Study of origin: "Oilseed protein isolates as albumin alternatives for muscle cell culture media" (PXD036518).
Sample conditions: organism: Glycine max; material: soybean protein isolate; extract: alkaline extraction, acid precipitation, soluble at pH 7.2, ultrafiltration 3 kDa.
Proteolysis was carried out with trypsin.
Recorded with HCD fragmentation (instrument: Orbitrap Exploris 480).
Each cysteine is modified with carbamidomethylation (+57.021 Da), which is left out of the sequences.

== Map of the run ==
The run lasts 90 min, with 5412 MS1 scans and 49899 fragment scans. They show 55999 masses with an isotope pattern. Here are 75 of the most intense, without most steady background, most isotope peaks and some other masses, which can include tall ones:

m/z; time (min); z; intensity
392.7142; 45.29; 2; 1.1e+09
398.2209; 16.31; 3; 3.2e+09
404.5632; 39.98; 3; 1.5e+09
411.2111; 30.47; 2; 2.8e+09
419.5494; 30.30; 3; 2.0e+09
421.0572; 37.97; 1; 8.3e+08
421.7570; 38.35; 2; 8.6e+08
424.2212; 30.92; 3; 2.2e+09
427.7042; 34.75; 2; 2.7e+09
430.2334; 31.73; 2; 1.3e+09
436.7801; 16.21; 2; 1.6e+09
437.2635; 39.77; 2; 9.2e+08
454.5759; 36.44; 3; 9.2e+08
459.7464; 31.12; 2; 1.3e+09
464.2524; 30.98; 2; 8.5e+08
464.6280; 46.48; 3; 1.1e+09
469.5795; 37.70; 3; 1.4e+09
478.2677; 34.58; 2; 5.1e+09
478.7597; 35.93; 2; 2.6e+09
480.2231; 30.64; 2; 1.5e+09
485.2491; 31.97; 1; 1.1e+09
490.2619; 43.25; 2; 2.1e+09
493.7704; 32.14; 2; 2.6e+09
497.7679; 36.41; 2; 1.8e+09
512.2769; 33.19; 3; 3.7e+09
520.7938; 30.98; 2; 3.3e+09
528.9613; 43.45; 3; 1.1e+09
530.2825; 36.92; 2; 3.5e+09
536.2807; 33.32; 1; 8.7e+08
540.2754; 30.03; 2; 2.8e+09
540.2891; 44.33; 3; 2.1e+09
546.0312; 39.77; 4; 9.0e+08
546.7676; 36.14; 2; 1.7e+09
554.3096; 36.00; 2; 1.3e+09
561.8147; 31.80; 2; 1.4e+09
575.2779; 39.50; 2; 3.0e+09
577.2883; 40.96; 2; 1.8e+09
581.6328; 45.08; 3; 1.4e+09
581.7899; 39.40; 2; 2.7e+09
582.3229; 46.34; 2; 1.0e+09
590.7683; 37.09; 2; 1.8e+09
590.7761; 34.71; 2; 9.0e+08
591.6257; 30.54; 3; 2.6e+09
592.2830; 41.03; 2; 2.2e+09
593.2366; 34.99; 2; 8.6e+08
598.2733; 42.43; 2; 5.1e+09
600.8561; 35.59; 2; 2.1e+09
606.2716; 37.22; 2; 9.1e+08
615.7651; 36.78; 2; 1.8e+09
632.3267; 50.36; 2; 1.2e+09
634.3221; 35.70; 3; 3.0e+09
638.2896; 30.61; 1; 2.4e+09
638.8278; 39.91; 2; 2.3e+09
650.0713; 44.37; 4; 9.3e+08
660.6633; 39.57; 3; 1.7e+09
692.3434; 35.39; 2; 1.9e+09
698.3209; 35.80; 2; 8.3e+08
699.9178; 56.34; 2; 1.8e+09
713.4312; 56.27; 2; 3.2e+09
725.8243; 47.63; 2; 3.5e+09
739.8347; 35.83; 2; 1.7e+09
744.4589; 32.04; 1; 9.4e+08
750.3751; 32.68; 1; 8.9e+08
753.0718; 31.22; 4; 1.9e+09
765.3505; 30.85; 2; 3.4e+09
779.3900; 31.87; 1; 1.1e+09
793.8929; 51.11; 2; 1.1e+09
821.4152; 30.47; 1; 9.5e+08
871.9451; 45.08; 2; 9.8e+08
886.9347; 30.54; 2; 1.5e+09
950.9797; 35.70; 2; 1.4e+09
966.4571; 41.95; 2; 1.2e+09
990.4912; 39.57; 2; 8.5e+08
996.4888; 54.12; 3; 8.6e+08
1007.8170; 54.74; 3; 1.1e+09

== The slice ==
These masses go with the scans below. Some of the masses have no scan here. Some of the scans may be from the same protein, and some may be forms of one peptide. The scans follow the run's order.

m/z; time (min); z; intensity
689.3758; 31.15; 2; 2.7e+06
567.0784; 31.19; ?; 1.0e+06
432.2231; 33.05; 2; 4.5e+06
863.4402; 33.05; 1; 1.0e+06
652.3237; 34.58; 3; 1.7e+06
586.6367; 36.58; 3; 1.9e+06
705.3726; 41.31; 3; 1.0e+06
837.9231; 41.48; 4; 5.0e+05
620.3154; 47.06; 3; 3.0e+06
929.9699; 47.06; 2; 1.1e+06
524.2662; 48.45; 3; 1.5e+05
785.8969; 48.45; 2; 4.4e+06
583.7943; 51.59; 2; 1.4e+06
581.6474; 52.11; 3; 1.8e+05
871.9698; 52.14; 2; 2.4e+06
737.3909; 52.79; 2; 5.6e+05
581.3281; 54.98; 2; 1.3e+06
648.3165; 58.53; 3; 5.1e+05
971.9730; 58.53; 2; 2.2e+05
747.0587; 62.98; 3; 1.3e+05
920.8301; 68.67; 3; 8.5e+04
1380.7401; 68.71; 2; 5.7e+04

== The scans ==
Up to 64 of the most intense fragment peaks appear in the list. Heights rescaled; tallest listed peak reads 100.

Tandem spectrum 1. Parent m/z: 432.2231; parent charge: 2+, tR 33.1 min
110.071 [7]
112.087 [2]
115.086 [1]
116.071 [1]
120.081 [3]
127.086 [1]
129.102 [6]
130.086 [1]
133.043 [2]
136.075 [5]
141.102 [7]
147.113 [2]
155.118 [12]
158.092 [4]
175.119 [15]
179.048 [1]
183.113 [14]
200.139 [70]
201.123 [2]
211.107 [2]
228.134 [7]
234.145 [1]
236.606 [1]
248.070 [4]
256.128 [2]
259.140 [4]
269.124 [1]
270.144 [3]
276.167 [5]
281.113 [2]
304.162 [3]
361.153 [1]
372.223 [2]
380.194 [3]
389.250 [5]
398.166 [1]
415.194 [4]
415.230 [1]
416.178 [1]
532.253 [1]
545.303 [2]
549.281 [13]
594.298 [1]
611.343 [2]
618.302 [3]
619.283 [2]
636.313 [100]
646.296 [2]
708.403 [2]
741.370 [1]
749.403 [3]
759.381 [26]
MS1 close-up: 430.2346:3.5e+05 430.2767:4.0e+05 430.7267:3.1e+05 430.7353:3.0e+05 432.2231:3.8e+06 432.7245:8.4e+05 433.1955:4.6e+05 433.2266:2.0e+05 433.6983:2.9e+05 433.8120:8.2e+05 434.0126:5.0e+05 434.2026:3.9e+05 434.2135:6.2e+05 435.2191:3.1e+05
Shortlist:
* NISCLTR [almost certain]
What each peak is: R-NH3 immonium 112.087, C(cam) immonium 133.043, y1-NH3 158.092, y1 175.119, internal IS-H2O 183.113, a2 200.139, internal IS 201.123, b2-NH3 211.107, b2 228.134, internal SC 248.070, y2-NH3 259.140, y2 276.167, internal ISC 361.153, y3-NH3 372.223, y3 389.250, y4-NH3 532.253, y4 549.281, y5-H2O 618.302, y5-NH3 619.283, y5 636.313, y6 749.403

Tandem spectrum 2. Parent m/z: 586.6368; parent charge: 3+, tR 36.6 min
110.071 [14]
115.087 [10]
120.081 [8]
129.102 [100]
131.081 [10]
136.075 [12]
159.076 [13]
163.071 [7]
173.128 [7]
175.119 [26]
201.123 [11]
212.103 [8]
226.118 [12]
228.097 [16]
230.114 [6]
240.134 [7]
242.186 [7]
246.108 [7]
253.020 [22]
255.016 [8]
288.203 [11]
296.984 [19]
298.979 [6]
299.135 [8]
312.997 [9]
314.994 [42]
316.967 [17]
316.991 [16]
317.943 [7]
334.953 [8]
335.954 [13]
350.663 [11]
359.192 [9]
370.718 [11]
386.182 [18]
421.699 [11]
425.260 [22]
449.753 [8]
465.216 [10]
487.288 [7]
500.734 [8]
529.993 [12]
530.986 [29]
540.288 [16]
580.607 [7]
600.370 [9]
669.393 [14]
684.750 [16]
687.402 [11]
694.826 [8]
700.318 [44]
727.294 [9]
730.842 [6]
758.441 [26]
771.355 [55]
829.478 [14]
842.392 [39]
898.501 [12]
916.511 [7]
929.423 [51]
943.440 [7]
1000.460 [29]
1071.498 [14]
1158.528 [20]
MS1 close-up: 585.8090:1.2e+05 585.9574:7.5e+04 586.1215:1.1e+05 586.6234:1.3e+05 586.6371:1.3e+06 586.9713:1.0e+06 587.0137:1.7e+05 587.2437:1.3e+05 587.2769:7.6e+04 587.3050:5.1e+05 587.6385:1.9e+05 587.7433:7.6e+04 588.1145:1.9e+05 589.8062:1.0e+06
Shortlist:
* KLSSALSAASAACDHIR [almost certain]
What each peak is: H immonium 110.071, internal SA-CO 131.081, internal SA 159.076, internal LS-CO 173.128, y1 175.119, internal LS 201.123, internal SAA-H2O 212.103, internal SSA-H2O 228.097, internal SAA 230.114, b2 242.186, internal SSA 246.108, y2 288.203, y5(2+) 350.663, internal LSSA 359.192, b8-H2O(2+) 370.718, y6(2+) 386.182, y7(2+) 421.699, y3 425.260, b10-H2O(2+) 449.753, y8(2+) 465.216, b5 487.288, y9(2+) 500.734, y4 540.288, b6 600.370, b7-H2O 669.393, b7 687.402, y5 700.318, b8 758.441, y6 771.355, b9 829.478, y7 842.392, b10-H2O 898.501, b10 916.511, y8 929.423, y9 1000.460, y10 1071.498, y11 1158.528

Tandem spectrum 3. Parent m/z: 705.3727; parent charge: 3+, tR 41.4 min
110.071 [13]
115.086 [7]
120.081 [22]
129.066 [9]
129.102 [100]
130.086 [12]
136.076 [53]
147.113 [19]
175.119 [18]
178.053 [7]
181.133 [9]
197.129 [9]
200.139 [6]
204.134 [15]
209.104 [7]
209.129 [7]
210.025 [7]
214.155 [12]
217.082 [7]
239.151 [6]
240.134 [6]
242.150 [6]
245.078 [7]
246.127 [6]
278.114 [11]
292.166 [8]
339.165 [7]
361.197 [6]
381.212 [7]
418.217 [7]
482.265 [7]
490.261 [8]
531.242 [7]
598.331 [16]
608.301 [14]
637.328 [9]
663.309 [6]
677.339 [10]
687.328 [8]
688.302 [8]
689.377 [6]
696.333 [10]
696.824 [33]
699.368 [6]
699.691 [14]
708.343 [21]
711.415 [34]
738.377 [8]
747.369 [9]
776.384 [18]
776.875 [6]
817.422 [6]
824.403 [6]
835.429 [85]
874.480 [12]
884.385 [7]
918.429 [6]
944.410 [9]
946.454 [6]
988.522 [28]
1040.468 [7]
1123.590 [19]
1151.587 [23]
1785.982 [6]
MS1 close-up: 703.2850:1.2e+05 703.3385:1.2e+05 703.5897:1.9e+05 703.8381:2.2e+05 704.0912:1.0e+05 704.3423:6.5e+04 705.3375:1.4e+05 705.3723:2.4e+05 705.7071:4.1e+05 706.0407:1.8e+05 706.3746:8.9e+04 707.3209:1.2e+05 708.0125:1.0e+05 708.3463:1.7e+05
Shortlist:
* VRDNLIYNYKPTFGGTAGK [almost certain]
What each peak is: b2-NH3(2+) 120.081, internal AG 129.066, y1-H2O 129.102, y1-NH3 130.086, Y immonium 136.076, y1 147.113, y2 204.134, b2-NH3 239.151, internal YN 278.114, internal YK 292.166, y9(2+) 418.217, y10(2+) 482.265, y6 490.261, b5 598.331, y7 637.328, precursor-H2O(3+) 699.368, precursor-NH3(3+) 699.691, b6 711.415, y8 738.377, y9-H2O 817.422, y9 835.429, b7 874.480, b8 988.522, a9 1123.590, b9 1151.587

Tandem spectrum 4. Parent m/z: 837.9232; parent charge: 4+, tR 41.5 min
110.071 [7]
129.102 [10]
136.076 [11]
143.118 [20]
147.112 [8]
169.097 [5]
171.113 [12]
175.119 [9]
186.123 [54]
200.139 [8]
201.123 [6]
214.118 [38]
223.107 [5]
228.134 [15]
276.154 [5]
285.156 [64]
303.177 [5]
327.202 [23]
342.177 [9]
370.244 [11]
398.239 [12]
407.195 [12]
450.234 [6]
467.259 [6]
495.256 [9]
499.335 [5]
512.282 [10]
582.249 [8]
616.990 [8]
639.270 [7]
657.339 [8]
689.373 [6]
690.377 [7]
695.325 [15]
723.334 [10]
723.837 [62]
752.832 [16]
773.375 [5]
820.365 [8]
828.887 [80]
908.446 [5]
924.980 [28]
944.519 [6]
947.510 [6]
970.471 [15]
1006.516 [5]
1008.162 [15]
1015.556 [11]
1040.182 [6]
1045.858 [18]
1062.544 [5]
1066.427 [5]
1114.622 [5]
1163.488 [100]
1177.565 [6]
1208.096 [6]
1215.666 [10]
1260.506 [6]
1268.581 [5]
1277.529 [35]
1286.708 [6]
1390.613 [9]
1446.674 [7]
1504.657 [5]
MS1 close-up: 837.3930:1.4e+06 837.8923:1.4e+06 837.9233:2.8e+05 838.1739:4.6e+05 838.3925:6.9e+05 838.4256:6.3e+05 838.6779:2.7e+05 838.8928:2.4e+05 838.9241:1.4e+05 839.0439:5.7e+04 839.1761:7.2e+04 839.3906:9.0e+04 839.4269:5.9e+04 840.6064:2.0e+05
Shortlist:
* NVIIWGNHSSTQYPDVNHATVATSAGEKPVR [almost certain]
What each peak is: H immonium 110.071, Y immonium 136.076, y1 175.119, y3(2+) 186.123, b2 214.118, b3 327.202, y4 499.335, y18(3+) 616.990, y26(3+) 908.446, y18(2+) 924.980, y9 944.519, y27(3+) 970.471, y19(2+) 1006.516, y28(3+) 1008.162, y10 1015.556, y29(3+) 1045.858, y11 1114.622, y23(2+) 1208.096, y12 1215.666, y13 1286.708, y27-NH3(2+) 1446.674

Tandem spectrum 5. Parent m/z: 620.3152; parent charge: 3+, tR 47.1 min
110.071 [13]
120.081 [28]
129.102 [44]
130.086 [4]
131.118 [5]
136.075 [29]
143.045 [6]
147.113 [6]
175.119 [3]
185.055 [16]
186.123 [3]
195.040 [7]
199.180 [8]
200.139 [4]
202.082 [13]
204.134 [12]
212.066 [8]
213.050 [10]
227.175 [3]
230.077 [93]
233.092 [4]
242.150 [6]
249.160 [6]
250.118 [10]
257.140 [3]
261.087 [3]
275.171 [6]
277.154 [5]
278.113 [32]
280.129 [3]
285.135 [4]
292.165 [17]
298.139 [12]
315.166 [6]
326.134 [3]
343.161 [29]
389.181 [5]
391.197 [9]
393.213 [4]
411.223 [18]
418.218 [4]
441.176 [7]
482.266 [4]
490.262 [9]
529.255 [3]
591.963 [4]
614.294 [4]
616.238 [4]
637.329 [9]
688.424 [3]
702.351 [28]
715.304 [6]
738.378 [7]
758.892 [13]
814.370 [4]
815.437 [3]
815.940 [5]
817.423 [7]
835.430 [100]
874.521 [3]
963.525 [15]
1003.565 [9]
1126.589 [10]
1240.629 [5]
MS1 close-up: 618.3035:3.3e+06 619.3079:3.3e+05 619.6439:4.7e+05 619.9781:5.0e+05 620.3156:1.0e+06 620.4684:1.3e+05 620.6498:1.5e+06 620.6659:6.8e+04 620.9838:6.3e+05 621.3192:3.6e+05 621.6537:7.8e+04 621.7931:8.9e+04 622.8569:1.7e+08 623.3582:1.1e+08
Against scan 3, this peptide measures about 255.17 Da lighter. Shared peaks include scan 3's y1, y2, y6, y7, y8, y9, y9(2+) and y10(2+). Moved by the same mass: that scan's b5 to 343.161 (b3 here).
Shortlist:
* DNLIYNYKPTFGGTAGK [almost certain]
What each peak is: F immonium 120.081, y1-H2O 129.102, y1-NH3 130.086, Y immonium 136.075, y1 147.113, y2-H2O 186.123, internal LI-CO 199.180, a2 202.082, y2 204.134, b2-H2O 212.066, b2-NH3 213.050, internal LI 227.175, b2 230.077, internal IY-CO 249.160, internal YN-CO 250.118, y3 275.171, internal IY 277.154, internal YN 278.113, internal YK 292.165, a3 315.166, b3-NH3 326.134, b3 343.161, internal IYN 391.197, y9(2+) 418.218, internal YNY 441.176, y10(2+) 482.266, y6 490.262, y7 637.329, y13(2+) 702.351, y8 738.378, y14(2+) 758.892, y15(2+) 815.437, y15(2+) 13C 815.940, y9-H2O 817.423, y9 835.430, y10 963.525, y11 1126.589, y12 1240.629

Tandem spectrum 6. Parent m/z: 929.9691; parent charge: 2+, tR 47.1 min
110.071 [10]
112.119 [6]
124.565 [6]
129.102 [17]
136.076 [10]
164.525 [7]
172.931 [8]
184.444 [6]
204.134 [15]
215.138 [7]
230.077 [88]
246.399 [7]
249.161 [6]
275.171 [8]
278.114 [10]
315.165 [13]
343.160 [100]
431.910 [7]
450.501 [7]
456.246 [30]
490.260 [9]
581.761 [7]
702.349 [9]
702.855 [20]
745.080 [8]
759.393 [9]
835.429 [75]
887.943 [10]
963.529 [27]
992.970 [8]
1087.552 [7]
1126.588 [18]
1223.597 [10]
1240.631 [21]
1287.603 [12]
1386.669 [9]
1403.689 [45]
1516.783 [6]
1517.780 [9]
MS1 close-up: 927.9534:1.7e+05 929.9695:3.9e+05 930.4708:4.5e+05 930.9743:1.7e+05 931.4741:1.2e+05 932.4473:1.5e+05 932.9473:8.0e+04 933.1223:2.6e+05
Same neutral mass as scan 5, in a different charge state and at about the same time. Shared peaks include that scan's y2, y3, y6, y9, y10, y11, y12 and y13(2+).
Shortlist:
* DNLIYNYKPTFGGTAGK [almost certain]
What each peak is: y1-H2O 129.102, Y immonium 136.076, y2 204.134, b2 230.077, y3 275.171, internal YN 278.114, a3 315.165, b3 343.160, b4 456.246, y6 490.260, y13(2+) 702.349, y9 835.429, y10 963.529, y11 1126.588, y12-NH3 1223.597, y12 1240.631, y13-NH3 1386.669, y13 1403.689, y14 1516.783, y14 13C 1517.780

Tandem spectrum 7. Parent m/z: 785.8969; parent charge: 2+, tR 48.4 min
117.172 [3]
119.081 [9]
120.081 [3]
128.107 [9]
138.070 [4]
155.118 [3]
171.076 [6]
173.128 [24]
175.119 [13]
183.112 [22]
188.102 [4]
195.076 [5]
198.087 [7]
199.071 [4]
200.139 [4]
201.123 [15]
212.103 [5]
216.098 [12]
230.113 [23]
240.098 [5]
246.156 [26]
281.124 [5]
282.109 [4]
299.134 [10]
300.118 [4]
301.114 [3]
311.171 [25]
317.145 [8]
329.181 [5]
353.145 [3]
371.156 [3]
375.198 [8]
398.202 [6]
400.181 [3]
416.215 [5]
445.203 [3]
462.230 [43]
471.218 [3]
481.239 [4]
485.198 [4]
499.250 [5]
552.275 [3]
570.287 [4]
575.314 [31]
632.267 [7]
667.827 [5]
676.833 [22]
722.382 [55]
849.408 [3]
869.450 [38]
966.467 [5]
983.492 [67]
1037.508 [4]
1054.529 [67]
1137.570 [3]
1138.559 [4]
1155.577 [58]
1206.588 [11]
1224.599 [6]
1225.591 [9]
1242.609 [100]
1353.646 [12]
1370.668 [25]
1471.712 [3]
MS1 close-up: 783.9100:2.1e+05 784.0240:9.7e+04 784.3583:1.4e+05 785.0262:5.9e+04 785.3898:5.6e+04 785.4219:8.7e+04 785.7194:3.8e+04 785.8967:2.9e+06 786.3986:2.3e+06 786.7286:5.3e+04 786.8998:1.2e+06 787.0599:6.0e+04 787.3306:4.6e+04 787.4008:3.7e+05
Shortlist:
* VTQSTANFFISEAR [almost certain]
What each peak is: F immonium 120.081, a2 173.128, y1 175.119, b2-H2O 183.112, internal QS-CO 188.102, internal QS-H2O 198.087, b2 201.123, internal TQ-H2O 212.103, internal QS 216.098, internal TQ 230.113, y2 246.156, internal TQS-H2O 299.134, b3-H2O 311.171, internal TQS 317.145, b3 329.181, y3 375.198, b4-H2O 398.202, b4 416.215, y4-NH3 445.203, y4 462.230, b5-H2O 499.250, b6-H2O 570.287, y5 575.314, y12-H2O(2+) 676.833, y6 722.382, b8 849.408, y7 869.450, y8-NH3 966.467, y8 983.492, y9-NH3 1037.508, y9 1054.529, y10-H2O 1137.570, y10-NH3 1138.559, y10 1155.577, y11-H2O 1224.599, y11-NH3 1225.591, y11 1242.609, y12-NH3 1353.646, y12 1370.668, y13 1471.712

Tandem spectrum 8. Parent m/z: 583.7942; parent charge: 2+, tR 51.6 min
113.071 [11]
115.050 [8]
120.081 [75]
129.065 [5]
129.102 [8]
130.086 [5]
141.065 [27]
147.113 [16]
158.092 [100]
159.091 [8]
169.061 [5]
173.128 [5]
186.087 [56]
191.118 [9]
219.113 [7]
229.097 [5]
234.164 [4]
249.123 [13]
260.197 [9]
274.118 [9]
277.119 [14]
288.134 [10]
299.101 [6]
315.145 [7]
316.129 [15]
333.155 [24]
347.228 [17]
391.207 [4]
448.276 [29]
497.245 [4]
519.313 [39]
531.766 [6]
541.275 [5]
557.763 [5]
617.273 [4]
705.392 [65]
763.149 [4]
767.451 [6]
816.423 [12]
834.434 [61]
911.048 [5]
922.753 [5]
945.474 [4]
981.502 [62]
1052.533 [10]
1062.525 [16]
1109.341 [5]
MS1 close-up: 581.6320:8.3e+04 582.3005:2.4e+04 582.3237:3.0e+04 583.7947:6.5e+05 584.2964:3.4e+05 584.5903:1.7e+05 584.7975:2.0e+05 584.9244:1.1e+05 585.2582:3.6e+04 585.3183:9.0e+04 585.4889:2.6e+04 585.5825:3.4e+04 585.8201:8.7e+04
Shortlist:
* NAFEWATSLK [almost certain]
What each peak is: F immonium 120.081, y1-H2O 129.102, y1-NH3 130.086, y1 147.113, a2 158.092, W immonium 159.091, b2-NH3 169.061, b2 186.087, internal AF-CO 191.118, internal AF 219.113, internal FE-CO 249.123, y2 260.197, internal FE 277.119, b3-H2O 315.145, b3-NH3 316.129, b3 333.155, y3 347.228, y4 448.276, y5 519.313, y6 705.392, y7-H2O 816.423, y7 834.434, y8 981.502, y9 1052.533

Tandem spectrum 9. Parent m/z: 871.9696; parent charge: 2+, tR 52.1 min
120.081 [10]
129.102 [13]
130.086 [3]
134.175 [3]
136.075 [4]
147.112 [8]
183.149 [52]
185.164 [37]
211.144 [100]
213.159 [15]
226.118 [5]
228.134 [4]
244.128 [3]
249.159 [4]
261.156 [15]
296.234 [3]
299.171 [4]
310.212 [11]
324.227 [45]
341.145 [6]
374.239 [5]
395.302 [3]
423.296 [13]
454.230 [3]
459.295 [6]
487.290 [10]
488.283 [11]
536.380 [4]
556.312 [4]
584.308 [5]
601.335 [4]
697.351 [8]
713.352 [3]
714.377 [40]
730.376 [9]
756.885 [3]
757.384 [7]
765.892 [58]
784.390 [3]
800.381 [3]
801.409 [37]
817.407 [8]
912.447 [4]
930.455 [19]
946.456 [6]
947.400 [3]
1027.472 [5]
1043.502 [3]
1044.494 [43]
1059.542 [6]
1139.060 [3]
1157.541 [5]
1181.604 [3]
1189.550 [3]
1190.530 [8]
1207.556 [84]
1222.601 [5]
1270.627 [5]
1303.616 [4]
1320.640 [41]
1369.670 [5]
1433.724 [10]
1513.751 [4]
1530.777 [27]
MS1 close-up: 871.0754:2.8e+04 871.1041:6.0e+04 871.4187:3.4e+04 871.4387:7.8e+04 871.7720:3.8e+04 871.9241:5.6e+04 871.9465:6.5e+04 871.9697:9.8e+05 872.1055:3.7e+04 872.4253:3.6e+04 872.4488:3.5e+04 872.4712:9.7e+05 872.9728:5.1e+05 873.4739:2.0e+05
Shortlist:
* VIPLIYNESPENLNK [almost certain]
What each peak is: y1-H2O 129.102, y1-NH3 130.086, Y immonium 136.075, y1 147.112, internal IP-CO 183.149, a2 185.164, internal IP 211.144, b2 213.159, internal NL 228.134, y2-NH3 244.128, y2 261.156, b3 310.212, internal IPL 324.227, internal PEN 341.145, y3 374.239, a4 395.302, b4 423.296, internal PENL 454.230, internal PLIY 487.290, y4 488.283, b5 536.380, internal PLIYN 601.335, y6-NH3 697.351, y6 714.377, internal PLIYNE 730.376, y13-H2O(2+) 756.885, y13-NH3(2+) 757.384, y13(2+) 765.892, y7-NH3 784.390, y7 801.409, y8-H2O 912.447, y8 930.455, y9-NH3 1027.472, y9 1044.494, y10-H2O 1189.550, y10-NH3 1190.530, y10 1207.556, y11-NH3 1303.616, y11 1320.640, y12 1433.724, y13-NH3 1513.751, y13 1530.777
Looks chimeric with: EGSVFYIQSNLEAER/2 at m/z 871.42, with y8 946.456, y9 1059.542, y10 1222.601, y11 1369.670

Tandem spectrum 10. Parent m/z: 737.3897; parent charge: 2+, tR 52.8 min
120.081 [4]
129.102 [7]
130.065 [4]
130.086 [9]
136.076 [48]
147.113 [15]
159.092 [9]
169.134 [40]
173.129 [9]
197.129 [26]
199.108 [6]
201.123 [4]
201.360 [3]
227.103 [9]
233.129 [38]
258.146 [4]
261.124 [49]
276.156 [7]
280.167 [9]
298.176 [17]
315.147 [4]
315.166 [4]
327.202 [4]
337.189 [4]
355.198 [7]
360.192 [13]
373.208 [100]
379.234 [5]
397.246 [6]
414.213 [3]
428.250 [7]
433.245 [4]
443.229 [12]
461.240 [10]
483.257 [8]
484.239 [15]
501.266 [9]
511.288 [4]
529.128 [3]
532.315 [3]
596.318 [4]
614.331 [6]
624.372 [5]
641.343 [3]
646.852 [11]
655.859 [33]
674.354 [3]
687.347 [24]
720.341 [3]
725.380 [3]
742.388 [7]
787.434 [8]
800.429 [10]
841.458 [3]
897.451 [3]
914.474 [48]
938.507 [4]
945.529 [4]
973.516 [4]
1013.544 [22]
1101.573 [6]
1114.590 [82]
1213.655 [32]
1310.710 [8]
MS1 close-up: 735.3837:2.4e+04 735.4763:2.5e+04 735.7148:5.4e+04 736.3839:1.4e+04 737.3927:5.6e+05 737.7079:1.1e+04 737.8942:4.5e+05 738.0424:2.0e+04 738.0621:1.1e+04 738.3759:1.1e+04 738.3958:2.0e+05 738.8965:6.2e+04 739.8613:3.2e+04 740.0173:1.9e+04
Shortlist:
* YPVTVNLWQPEK [almost certain]
What each peak is: y1-H2O 129.102, y1-NH3 130.086, Y immonium 136.076, y1 147.113, W immonium 159.092, internal PV-CO 169.134, internal VT-CO 173.129, internal PV 197.129, internal PE-CO 199.108, internal VT 201.123, internal PE 227.103, a2 233.129, y2-H2O 258.146, b2 261.124, y2 276.156, internal PVT-H2O 280.167, internal PVT 298.176, internal WQ 315.147, internal TVN 315.166, internal VNL 327.202, y3-H2O 355.198, b3 360.192, y3 373.208, internal PVTV 397.246, internal NLW 414.213, internal TVNL 428.250, a4 433.245, b4-H2O 443.229, b4 461.240, y4-H2O 483.257, y4-NH3 484.239, y4 501.266, internal PVTVN 511.288, internal PVTVNL 624.372, y11-H2O(2+) 646.852, y11(2+) 655.859, b6 674.354, y5 687.347, b7 787.434, y6 800.429, y7-NH3 897.451, y7 914.474, b8 973.516, y8 1013.544, b9 1101.573, y9 1114.590, y10 1213.655, y11 1310.710

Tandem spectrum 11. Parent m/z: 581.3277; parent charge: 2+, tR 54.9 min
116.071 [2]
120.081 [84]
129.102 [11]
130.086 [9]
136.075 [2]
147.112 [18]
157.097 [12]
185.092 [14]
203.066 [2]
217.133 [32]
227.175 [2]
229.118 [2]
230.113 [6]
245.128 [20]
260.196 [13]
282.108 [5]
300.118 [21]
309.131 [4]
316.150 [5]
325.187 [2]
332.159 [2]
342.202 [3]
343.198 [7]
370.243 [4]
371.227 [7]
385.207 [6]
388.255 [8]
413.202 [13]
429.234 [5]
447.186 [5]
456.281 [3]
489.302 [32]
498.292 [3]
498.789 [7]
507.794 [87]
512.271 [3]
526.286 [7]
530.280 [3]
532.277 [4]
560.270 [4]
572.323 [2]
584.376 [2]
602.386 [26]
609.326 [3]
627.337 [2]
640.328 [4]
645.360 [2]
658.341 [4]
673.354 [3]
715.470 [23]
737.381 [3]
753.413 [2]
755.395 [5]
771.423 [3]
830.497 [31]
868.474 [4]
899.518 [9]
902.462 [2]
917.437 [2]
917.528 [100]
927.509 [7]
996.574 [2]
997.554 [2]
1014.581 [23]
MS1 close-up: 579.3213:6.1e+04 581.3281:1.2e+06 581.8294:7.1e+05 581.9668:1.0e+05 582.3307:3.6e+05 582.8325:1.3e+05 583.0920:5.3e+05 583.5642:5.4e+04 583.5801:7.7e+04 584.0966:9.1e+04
Shortlist:
* FPSDLLTQLK [almost certain]
What each peak is: F immonium 120.081, y1-H2O 129.102, y1-NH3 130.086, y1 147.112, internal PS-CO 157.097, internal PS 185.092, internal SD 203.066, a2 217.133, internal LL 227.175, internal DL 229.118, internal TQ 230.113, b2 245.128, y2 260.196, internal PSD-H2O 282.108, internal PSD 300.118, internal SDL 316.150, internal LTQ-H2O 325.187, b3 332.159, internal DLL 342.202, internal LTQ 343.198, y3-H2O 370.243, y3-NH3 371.227, y3 388.255, internal PSDL 413.202, internal SDLL 429.234, b4 447.186, internal LLTQ 456.281, y4 489.302, y9-H2O(2+) 498.789, y9(2+) 507.794, internal PSDLL 526.286, a5 532.277, b5 560.270, precursor-H2O(2+) 572.323, y5-H2O 584.376, y5 602.386, internal PSDLLT 627.337, a6 645.360, b6 673.354, y6 715.470, y7 830.497, y8-H2O 899.518, b8 902.462, y8 917.528, y9-H2O 996.574, y9 1014.581

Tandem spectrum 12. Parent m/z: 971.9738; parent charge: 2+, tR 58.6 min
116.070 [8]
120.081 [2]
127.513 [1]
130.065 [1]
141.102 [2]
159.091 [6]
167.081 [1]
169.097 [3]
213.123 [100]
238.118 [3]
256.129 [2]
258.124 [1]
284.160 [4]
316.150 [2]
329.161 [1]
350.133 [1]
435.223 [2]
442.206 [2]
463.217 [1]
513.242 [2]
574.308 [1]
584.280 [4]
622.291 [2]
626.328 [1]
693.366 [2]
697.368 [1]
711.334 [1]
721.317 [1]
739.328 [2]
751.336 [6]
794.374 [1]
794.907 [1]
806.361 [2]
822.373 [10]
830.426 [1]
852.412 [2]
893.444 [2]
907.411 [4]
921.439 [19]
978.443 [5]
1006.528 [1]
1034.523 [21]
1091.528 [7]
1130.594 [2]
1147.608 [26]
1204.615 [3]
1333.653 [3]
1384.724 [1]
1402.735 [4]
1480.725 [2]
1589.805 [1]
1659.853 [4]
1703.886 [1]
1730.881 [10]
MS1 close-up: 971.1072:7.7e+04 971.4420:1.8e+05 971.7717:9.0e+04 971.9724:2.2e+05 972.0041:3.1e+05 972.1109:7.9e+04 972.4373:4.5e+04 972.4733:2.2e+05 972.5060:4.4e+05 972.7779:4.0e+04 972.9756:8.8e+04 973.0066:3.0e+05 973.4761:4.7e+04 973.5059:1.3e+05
Shortlist:
* LSDFFEILATSEDRDGK [highly likely]
What each peak is: F immonium 120.081, b3 316.150, a4 435.223, b4 463.217, a6 711.334, b6-H2O 721.317, b6 739.328, y7 806.361, b7 852.412, y8 907.411, y9 978.443, y10 1091.528, y11 1204.615, y12 1333.653, y13 1480.725

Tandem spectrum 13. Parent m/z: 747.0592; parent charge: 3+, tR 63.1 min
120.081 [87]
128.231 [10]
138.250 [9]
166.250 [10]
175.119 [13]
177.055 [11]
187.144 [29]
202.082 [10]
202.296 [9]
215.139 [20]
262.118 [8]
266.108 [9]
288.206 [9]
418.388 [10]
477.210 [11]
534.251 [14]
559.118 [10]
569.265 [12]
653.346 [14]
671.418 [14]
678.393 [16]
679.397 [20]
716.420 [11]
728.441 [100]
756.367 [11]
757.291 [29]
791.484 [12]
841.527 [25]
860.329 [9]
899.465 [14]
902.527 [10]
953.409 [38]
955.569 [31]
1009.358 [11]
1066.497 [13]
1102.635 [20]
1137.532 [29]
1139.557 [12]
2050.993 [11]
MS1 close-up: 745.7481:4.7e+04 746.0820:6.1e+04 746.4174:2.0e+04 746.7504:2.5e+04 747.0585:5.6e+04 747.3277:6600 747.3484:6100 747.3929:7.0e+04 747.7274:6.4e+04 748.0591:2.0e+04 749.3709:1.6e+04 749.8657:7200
Shortlist:
* NDAGDHFPVIAFNLGGNLVIR [almost certain]
What each peak is: F immonium 120.081, y1 175.119, a2 202.082, internal FN 262.118, y2 288.206, b9(2+) 477.210, b11(2+) 569.265, y6 671.418, y7 728.441, b14(2+) 756.367, b7 757.291, y8 841.527, b9 953.409, y9 955.569, b10 1066.497, y10 1102.635, b11 1137.532

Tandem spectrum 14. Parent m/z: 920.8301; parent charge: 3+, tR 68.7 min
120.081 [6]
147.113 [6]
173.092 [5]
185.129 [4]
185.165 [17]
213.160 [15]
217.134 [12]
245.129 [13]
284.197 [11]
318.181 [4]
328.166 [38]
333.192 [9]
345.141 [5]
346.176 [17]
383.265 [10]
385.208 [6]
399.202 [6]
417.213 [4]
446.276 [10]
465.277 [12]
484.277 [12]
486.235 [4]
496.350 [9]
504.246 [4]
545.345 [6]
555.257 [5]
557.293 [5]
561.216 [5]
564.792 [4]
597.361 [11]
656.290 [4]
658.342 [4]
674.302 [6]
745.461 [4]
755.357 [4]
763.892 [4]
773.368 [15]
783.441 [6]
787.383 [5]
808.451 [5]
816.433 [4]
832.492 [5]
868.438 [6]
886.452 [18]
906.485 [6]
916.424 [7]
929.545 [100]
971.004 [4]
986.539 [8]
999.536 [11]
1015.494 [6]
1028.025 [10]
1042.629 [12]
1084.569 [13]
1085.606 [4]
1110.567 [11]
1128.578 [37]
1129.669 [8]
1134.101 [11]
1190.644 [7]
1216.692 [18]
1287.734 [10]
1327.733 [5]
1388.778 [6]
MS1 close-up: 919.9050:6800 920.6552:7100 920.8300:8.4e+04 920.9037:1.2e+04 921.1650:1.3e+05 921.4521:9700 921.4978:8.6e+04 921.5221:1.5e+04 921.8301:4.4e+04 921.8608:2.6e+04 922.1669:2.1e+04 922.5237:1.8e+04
Shortlist:
* IVSEQTDILEPFTASSLPSSLVLWK [almost certain]
What each peak is: F immonium 120.081, y1 147.113, internal TA 173.092, a2 185.165, b2 213.160, internal PF-CO 217.134, internal PF 245.129, internal PFT-H2O 328.166, y2 333.192, internal SEQ 345.141, internal PFT 346.176, internal SSLP 385.208, internal PFTA 417.213, y3 446.276, y8(2+) 465.277, internal PSSLV 484.277, internal PFTAS 504.246, y4 545.345, b5 557.293, internal PSSLVL 597.361, b6 658.342, y6 745.461, b7-H2O 755.357, b7 773.368, y7 832.492, b8-H2O 868.438, b8 886.452, y8 929.545, b9 999.536, y9 1042.629, b10-H2O 1110.567, b10 1128.578, y10 1129.669, y11 1216.692, y12 1287.734, y13 1388.778

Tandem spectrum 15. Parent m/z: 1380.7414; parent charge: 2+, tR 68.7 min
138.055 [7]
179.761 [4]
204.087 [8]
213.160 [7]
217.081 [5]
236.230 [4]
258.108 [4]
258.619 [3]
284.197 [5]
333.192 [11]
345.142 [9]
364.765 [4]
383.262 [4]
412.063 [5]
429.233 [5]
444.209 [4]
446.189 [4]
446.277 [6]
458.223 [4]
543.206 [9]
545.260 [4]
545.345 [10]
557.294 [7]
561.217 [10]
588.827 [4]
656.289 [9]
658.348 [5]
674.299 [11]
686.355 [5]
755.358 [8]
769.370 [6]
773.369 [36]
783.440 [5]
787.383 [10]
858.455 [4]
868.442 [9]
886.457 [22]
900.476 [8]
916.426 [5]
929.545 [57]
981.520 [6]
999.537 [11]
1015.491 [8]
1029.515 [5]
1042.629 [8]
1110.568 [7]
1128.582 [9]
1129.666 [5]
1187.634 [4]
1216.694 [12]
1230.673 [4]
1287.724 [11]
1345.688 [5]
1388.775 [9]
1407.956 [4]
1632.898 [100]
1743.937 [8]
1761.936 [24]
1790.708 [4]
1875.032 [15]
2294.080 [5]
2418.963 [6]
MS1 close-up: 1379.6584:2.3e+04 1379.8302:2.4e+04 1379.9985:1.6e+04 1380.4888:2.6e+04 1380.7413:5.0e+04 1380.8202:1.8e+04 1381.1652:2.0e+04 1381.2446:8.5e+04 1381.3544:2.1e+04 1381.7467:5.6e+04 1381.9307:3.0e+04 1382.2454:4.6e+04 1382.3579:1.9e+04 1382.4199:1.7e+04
The same neutral mass as scan 14, in a different charge state and at about the same time. Recurring here: scan 14's y3, y4, y8, y9, y10, y11, y12 and y13.
Shortlist:
* IVSEQTDILEPFTASSLPSSLVLWK [almost certain]
What each peak is: b2 213.160, internal SE 217.081, internal EQ 258.108, y2 333.192, internal SEQ 345.142, b4 429.233, internal VSEQ 444.209, internal SEQT 446.189, y3 446.277, internal QTDI 458.223, y4 545.345, b5 557.294, b6 658.348, b7-H2O 755.358, b7 773.369, a8 858.455, b8-H2O 868.442, b8 886.457, y8 929.545, b9-H2O 981.520, b9 999.537, y9 1042.629, b10-H2O 1110.568, b10 1128.582, y10 1129.666, y11 1216.694, y12 1287.724, y13 1388.775, y15 1632.898, y16-H2O 1743.937, y16 1761.936, y17 1875.032

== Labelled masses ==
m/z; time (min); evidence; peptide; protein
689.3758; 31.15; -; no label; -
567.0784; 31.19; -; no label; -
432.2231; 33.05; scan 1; NISCLTR; Malate dehydrogenase (A0A0R4J2L9)
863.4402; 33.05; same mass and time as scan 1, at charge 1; NISCLTR; Malate dehydrogenase (A0A0R4J2L9)
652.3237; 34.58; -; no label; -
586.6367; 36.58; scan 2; KLSSALSAASAACDHIR; Malate dehydrogenase (A0A0R4J2L9)
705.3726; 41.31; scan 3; VRDNLIYNYKPTFGGTAGK; a variant or close relative of Gamma-glutamyl hydrolase (P93164)
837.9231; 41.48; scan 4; NVIIWGNHSSTQYPDVNHATVATSAGEKPVR; Malate dehydrogenase (A0A0R4J2L9)
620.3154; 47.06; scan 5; DNLIYNYKPTFGGTAGK; a variant or close relative of Gamma-glutamyl hydrolase (P93164)
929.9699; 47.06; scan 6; DNLIYNYKPTFGGTAGK; a variant or close relative of Gamma-glutamyl hydrolase (P93164)
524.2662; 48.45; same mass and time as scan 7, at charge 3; VTQSTANFFISEAR; Gamma-glutamyl hydrolase (P93164)
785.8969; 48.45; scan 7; VTQSTANFFISEAR; Gamma-glutamyl hydrolase (P93164)
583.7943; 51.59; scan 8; NAFEWATSLK; Gamma-glutamyl hydrolase (P93164)
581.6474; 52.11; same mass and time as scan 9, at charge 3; VIPLIYNESPENLNK; Gamma-glutamyl hydrolase (P93164)
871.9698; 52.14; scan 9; VIPLIYNESPENLNK; Gamma-glutamyl hydrolase (P93164)
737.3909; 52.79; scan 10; YPVTVNLWQPEK; Gamma-glutamyl hydrolase (P93164)
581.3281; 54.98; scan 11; FPSDLLTQLK; Gamma-glutamyl hydrolase (P93164)
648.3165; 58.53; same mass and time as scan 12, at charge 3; LSDFFEILATSEDRDGK; a variant or close relative of Gamma-glutamyl hydrolase (P93164)
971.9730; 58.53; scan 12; LSDFFEILATSEDRDGK; a variant or close relative of Gamma-glutamyl hydrolase (P93164)
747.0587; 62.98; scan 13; NDAGDHFPVIAFNLGGNLVIR; Gamma-glutamyl hydrolase (P93164)
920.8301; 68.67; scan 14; IVSEQTDILEPFTASSLPSSLVLWK; a variant or close relative of Gamma-glutamyl hydrolase (P93164)
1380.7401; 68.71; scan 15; IVSEQTDILEPFTASSLPSSLVLWK; a variant or close relative of Gamma-glutamyl hydrolase (P93164)

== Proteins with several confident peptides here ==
- Scans 1, 2 and 4: 3 peptides of Malate dehydrogenase (LOC547963, A0A0R4J2L9). These scans cover residues 152-158, 181-211 and 240-256 of its 332 residues.
- Scans 3, 5, 6, 7, 8, 9, 10, 11, 12, 13, 14 and 15: 10 peptides of Gamma-glutamyl hydrolase (P93164) or of its close relatives.